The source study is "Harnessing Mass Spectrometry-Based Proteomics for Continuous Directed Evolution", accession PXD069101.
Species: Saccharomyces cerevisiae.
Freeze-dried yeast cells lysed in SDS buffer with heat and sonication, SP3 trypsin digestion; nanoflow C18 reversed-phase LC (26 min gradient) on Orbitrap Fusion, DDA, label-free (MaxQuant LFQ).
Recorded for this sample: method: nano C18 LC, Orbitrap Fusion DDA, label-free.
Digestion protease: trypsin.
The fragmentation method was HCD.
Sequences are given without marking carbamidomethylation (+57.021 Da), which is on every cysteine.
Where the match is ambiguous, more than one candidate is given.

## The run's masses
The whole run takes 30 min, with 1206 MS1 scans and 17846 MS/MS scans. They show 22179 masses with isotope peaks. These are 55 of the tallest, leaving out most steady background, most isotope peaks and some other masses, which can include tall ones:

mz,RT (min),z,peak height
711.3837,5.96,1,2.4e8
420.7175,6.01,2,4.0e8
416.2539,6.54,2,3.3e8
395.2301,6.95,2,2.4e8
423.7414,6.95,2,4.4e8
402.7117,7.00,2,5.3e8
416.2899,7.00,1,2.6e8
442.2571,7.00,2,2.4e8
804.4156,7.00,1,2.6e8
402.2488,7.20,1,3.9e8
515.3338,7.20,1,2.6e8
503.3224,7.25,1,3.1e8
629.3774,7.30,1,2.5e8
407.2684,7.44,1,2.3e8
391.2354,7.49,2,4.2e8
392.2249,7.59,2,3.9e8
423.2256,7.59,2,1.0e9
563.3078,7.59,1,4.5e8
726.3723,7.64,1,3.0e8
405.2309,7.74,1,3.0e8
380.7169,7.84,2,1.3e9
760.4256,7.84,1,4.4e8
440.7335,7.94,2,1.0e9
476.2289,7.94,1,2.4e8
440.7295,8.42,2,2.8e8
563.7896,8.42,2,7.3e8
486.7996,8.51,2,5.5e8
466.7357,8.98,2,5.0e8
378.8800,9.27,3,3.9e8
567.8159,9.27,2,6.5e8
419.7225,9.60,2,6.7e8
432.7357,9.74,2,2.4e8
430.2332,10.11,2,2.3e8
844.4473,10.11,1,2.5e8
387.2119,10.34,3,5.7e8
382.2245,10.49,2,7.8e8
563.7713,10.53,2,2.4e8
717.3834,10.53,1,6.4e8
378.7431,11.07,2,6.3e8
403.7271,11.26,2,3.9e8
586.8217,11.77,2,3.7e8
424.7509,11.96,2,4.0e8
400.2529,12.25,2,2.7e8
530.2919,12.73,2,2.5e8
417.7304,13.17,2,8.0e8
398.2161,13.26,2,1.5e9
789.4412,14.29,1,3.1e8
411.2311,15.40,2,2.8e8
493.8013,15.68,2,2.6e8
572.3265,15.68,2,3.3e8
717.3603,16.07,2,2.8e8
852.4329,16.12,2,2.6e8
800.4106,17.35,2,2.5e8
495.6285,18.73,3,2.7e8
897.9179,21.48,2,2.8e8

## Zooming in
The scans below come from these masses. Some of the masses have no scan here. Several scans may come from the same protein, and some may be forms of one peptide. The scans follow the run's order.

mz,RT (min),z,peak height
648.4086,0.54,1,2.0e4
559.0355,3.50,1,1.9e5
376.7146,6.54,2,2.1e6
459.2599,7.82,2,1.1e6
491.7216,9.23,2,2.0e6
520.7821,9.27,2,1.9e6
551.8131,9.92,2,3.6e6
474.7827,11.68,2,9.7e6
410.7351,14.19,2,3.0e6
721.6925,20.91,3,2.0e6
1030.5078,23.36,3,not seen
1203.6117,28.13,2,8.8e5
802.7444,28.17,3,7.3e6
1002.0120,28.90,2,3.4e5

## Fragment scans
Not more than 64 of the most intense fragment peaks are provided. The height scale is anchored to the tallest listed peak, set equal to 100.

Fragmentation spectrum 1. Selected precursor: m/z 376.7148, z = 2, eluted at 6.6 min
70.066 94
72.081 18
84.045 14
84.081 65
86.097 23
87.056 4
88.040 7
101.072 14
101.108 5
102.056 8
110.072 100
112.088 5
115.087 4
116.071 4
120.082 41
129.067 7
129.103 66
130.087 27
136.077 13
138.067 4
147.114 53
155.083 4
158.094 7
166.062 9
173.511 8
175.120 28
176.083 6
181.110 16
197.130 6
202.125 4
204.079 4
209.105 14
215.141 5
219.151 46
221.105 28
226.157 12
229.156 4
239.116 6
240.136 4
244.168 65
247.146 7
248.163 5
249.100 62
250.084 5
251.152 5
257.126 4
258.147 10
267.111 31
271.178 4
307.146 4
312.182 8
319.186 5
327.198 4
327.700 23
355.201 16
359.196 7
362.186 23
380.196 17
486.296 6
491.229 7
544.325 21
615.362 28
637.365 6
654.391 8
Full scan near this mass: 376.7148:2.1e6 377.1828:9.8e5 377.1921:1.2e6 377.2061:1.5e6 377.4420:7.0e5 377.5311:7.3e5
First choice: HAGAQLR
How sure: 85%
Explained peaks:
* 110.072 = immonium H
* 615.362 = y6
* 175.120 = y1
* 86.097 = immonium L/I
* 544.325 = y5
* 181.110 = a2
* 209.105 = b2
* 101.072 = immonium Q
* 84.045 = immonium Q-NH3
* 158.094 = y1-NH3
* 112.088 = immonium R-NH3
* 271.178 = y2-NH3
* 257.126 = GAQ internal

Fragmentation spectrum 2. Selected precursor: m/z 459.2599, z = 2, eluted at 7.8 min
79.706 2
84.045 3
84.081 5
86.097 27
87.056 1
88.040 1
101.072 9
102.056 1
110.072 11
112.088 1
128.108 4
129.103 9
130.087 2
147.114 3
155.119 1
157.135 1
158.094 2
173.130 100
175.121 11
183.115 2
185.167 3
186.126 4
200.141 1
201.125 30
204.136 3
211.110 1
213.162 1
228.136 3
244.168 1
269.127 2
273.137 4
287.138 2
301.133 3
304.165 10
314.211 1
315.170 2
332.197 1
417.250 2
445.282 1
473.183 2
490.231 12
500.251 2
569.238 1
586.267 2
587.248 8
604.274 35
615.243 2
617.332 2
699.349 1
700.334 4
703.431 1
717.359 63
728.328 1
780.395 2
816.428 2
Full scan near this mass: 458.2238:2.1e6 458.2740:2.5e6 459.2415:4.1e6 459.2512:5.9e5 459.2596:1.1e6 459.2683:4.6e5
First choice: unknown

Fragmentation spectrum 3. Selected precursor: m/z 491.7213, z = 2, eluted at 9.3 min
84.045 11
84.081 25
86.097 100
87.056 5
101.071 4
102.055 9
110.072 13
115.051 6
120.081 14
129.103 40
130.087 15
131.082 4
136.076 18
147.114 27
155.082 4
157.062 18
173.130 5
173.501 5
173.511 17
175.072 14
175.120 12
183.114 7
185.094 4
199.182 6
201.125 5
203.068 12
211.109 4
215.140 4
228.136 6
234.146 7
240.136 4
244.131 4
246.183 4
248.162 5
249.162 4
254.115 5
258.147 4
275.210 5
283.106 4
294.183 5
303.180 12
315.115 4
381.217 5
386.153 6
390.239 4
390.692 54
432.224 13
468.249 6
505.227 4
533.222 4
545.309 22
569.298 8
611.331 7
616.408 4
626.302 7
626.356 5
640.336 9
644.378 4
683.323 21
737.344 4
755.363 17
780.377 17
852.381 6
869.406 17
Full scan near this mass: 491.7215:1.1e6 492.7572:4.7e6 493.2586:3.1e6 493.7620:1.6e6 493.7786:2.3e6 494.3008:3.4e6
First choice: SDPGCAFTK
How sure: 99%
Explained peaks:
* 390.692 = y7++
* 129.103 = y1-H2O
* 147.114 = y1
* 84.081 = immonium K-NH3
* 683.323 = y6
* 780.377 = y7
* 130.087 = y1-NH3
* 175.072 = a2
* 120.081 = immonium F
* 203.068 = b2
* 626.302 = y5
* 386.153 = PGCA internal
* 248.162 = y2
* 315.115 = PGC internal
* 533.222 = PGCAF internal

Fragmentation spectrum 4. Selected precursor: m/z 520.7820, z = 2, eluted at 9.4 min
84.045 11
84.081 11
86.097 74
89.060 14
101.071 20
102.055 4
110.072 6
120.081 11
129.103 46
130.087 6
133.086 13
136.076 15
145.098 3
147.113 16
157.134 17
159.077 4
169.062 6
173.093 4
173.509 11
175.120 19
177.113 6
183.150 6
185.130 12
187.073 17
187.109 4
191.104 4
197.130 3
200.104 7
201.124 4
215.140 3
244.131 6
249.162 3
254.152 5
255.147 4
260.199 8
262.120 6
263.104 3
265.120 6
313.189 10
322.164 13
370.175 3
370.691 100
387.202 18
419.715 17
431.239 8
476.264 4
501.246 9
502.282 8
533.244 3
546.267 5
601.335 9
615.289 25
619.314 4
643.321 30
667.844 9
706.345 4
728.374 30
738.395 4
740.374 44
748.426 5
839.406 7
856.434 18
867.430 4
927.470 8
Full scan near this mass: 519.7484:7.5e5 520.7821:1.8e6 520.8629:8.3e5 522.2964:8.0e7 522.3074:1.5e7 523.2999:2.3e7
First choice: LAQLNNPDR
How sure: 99%
Explained peaks:
* 86.097 = immonium L/I
* 728.374 = y6
* 615.289 = y5
* 101.071 = immonium Q
* 175.120 = y1
* 856.434 = y7
* 387.202 = y3
* 419.715 = y7-H2O++
* 157.134 = a2
* 185.130 = b2
* 84.045 = immonium Q-NH3
* 313.189 = b3
* 501.246 = y4
* 927.470 = y8
* 839.406 = y7-NH3
* 370.175 = y3-NH3

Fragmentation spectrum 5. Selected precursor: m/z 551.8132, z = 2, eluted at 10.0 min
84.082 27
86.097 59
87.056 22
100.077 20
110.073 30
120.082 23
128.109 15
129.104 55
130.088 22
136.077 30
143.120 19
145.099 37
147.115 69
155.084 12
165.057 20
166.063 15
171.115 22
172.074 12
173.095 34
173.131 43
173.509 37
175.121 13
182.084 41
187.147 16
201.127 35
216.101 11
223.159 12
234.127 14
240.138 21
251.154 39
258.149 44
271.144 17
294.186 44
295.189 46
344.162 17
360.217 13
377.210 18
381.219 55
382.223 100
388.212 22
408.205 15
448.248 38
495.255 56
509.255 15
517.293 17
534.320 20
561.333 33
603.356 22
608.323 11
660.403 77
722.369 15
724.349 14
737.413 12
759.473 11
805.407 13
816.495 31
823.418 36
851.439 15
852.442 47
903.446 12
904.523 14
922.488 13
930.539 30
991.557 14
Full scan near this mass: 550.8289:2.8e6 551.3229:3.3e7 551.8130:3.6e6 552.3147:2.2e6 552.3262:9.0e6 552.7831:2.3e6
First choice: ATNGVVIATEK
How sure: 99%
Explained peaks:
* 660.403 = y6
* 147.115 = y1
* 86.097 = immonium L/I
* 129.104 = y1-H2O
* 258.149 = y2-H2O
* 448.248 = y4
* 145.099 = a2
* 173.095 = b2
* 561.333 = y5
* 816.495 = y8
* 930.539 = y9
* 84.082 = immonium K-NH3
* 130.088 = y1-NH3
* 87.056 = immonium N
* 377.210 = y3
* 271.144 = NGV internal
* 344.162 = b4
* 155.084 = b2-H2O
* 759.473 = y7

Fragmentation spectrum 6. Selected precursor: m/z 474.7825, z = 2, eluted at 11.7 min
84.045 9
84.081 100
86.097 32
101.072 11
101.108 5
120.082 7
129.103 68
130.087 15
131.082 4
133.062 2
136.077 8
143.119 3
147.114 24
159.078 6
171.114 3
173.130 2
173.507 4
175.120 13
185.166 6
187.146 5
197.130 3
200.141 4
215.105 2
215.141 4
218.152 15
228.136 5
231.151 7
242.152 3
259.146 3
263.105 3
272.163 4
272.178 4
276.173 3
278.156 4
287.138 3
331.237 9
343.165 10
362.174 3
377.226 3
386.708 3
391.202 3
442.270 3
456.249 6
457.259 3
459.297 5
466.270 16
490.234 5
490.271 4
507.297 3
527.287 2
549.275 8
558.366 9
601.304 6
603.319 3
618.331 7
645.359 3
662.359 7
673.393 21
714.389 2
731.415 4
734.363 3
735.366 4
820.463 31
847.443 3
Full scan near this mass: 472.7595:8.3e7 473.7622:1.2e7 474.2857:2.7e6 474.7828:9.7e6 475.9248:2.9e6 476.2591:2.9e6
First choice: KFDVQLAK
How sure: 99%
Explained peaks:
* 84.081 = immonium K-NH3
* 129.103 = y1-H2O
* 86.097 = immonium L/I
* 820.463 = y7
* 147.114 = y1
* 673.393 = y6
* 466.270 = precursor-NH3++
* 130.087 = y1-NH3
* 218.152 = y2
* 101.072 = immonium Q
* 343.165 = DVQ internal
* 331.237 = y3
* 558.366 = y5
* 84.045 = immonium Q-NH3
* 618.331 = b5
* 120.082 = immonium F
* 601.304 = b5-NH3
* 456.249 = DVQL internal
* 490.234 = FDVQ internal
* 101.108 = a1
* 459.297 = y4
* 731.415 = b6
* 200.141 = y2-H2O
* 490.271 = b4
* 391.202 = b3
* 362.174 = FDV internal
* 442.270 = y4-NH3
* 276.173 = b2
* 259.146 = b2-NH3
* 714.389 = b6-NH3

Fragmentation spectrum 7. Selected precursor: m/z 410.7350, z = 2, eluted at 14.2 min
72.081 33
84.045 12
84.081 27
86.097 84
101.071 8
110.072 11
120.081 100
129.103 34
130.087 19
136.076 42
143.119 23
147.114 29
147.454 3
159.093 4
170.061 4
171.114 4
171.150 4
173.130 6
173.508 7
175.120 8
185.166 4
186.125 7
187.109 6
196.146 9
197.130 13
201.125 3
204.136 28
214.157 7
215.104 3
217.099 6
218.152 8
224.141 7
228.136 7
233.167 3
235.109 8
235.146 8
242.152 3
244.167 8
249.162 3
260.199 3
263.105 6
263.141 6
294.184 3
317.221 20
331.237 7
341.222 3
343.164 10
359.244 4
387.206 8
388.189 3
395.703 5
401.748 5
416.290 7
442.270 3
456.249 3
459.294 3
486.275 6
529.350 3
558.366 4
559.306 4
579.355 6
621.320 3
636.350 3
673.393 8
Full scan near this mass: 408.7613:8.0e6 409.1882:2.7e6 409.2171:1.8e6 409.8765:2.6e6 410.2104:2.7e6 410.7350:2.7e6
Against scan 6, the neutral mass is about 128.10 Da lighter. Shared peaks include scan 6's y1, y2, y3, y4, y5 and y6. Moved by the same mass: scan 6's b3 to 263.105 (b2 here).
First choice: FDVQLAK
How sure: 99%
Explained peaks:
* 120.081 = immonium F
* 86.097 = immonium L/I
* 129.103 = y1-H2O
* 72.081 = immonium V
* 147.114 = y1
* 84.081 = immonium K-NH3
* 130.087 = y1-NH3
* 84.045 = immonium Q-NH3
* 343.164 = DVQ internal
* 101.071 = immonium Q
* 235.109 = a2
* 218.152 = y2
* 673.393 = y6
* 214.157 = QL-CO internal
* 228.136 = VQ internal
* 331.237 = y3
* 187.109 = DV-CO internal
* 263.105 = b2
* 558.366 = y5
* 242.152 = QL internal
* 201.125 = y2-NH3
* 341.222 = VQL internal
* 442.270 = y4-NH3
* 215.104 = DV internal
* 459.294 = y4
* 456.249 = DVQL internal

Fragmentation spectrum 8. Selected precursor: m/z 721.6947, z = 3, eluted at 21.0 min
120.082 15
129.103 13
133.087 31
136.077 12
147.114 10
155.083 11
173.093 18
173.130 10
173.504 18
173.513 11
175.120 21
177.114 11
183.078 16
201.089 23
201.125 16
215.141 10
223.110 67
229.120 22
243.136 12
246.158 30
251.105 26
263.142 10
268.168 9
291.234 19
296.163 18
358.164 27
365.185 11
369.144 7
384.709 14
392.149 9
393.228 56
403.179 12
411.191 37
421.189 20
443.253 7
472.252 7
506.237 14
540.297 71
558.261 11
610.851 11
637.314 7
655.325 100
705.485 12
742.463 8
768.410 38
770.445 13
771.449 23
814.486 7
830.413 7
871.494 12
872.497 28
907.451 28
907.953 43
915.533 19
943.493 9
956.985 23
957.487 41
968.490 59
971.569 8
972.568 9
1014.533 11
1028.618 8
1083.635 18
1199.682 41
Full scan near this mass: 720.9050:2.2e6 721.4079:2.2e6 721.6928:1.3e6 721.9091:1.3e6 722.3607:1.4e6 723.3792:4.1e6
First choice: unassigned

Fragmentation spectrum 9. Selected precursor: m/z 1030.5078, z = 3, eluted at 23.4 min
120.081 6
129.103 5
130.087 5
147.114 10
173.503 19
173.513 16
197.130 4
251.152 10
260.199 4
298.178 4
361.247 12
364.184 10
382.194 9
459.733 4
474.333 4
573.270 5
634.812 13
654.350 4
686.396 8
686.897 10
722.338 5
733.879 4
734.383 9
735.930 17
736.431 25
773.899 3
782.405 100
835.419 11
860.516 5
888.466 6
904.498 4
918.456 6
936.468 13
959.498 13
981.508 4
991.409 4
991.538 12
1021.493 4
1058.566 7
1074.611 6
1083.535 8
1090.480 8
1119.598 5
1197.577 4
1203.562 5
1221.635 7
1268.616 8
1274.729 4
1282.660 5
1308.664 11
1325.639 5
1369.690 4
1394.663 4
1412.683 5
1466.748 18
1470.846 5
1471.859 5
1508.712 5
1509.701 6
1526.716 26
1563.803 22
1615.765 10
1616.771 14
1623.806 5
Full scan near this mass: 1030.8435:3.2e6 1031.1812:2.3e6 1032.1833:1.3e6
First choice: HLMPQDLTFNAGSNPPSYQSSEDVITIK
How sure: 99%
Explained peaks:
* 782.405 = y14++
* 1526.716 = b14
* 1563.803 = y14
* 1466.748 = y13
* 936.468 = b8
* 634.812 = b11++
* 991.538 = y9
* 361.247 = y3
* 835.419 = b7
* 251.152 = b2
* 147.114 = y1
* 364.184 = b3-H2O
* 382.194 = b3
* 1268.616 = b11
* 1083.535 = b9
* 918.456 = b8-H2O
* 120.081 = immonium F
* 1509.701 = b14-NH3
* 1282.660 = y11
* 1119.598 = y10
* 573.270 = PPSYQ internal
* 1412.683 = b13
* 722.338 = b6
* 1508.712 = b14-H2O
* 1325.639 = b12
* 129.103 = y1-H2O
* 130.087 = y1-NH3
* 260.199 = y2
* 1369.690 = y12
* 904.498 = y8
* 474.333 = y4
* 733.879 = y13++
* 1394.663 = b13-H2O
* 1197.577 = b10
* 459.733 = b8-H2O++
* 773.899 = y14-NH3++

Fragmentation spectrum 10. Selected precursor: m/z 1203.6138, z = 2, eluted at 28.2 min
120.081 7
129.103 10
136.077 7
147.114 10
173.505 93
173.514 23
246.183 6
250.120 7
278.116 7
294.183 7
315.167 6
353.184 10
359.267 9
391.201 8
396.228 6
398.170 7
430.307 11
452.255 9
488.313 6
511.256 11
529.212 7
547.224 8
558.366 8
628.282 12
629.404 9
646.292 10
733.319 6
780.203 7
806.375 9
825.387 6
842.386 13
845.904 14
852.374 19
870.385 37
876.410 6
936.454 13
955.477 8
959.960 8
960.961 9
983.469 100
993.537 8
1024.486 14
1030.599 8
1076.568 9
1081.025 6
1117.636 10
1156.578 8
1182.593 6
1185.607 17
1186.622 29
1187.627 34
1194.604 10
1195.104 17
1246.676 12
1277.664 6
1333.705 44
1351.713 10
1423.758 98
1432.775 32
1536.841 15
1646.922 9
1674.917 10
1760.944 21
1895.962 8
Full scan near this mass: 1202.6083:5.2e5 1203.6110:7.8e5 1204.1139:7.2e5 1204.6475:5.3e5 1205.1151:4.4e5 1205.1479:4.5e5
First choice: SPTCTVSHIPGYINYLDELVK
How sure: 98%
Explained peaks:
* 983.469 = b9
* 1423.758 = y12
* 870.385 = b8
* 1760.944 = y15
* 852.374 = b8-H2O
* 1195.104 = precursor-NH3++
* 1536.841 = y13
* 845.904 = b15++
* 1024.486 = b18++
* 842.386 = a8
* 628.282 = b6-H2O
* 147.114 = y1
* 129.103 = y1-H2O
* 1194.604 = precursor-H2O++
* 646.292 = b6
* 359.267 = y3
* 959.960 = b17++
* 993.537 = y8
* 955.477 = a9
* 391.201 = YIN internal
* 547.224 = b5
* 250.120 = NY-CO internal
* 278.116 = NY internal
* 136.077 = immonium Y
* 529.212 = b5-H2O
* 733.319 = b7
* 1081.025 = b19++
* 488.313 = y4
* 246.183 = y2

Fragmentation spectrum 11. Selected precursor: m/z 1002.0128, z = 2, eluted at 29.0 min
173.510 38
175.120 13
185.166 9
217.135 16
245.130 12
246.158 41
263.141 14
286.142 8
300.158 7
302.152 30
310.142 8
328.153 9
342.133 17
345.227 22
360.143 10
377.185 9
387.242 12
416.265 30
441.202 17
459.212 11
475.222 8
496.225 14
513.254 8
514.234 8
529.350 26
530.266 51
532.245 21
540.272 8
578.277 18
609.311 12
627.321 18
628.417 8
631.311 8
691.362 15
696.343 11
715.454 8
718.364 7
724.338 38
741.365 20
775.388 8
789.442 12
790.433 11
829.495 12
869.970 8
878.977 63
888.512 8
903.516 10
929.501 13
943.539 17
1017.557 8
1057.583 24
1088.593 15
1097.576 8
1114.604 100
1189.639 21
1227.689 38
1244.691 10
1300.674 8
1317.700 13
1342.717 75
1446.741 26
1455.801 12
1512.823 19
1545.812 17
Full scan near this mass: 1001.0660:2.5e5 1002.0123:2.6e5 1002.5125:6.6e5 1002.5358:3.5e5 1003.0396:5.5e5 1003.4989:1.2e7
First choice: MDGVDQLNNILVIGMTNR
How sure: 90%
Explained peaks:
* 878.977 = y16++
* 578.277 = y5
* 691.362 = y6
* 175.120 = y1
* 790.433 = y7
* 903.516 = y8
* 1244.691 = y11
* 869.970 = y16-H2O++

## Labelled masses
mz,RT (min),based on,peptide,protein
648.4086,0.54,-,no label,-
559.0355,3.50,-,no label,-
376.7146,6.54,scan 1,HAGAQLR,SPT6
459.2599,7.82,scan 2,no label,-
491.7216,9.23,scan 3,SDPGCAFTK,AHP1
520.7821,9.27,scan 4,LAQLNNPDR,TRP2
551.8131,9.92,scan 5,ATNGVVIATEK,PRE8
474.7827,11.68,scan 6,KFDVQLAK,SEC14
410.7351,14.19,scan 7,FDVQLAK,SEC14
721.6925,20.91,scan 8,no label,-
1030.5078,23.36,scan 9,HLMPQDLTFNAGSNPPSYQSSEDVITIK,RPB7
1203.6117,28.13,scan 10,SPTCTVSHIPGYINYLDELVK,AHP1
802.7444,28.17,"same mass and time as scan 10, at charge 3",SPTCTVSHIPGYINYLDELVK,AHP1
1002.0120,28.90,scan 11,MDGVDQLNNILVIGMTNR,SEC18

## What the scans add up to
- Scans 3 and 10: 2 peptides of Peroxiredoxin AHP1 (AHP1, P38013). These scans cover residues 59-79 and 116-124 of its 176 residues.
- Scans 6 and 7: 2 peptides of SEC14 cytosolic factor (SEC14, P24280). These scans cover residues 66-73 of its 304 residues.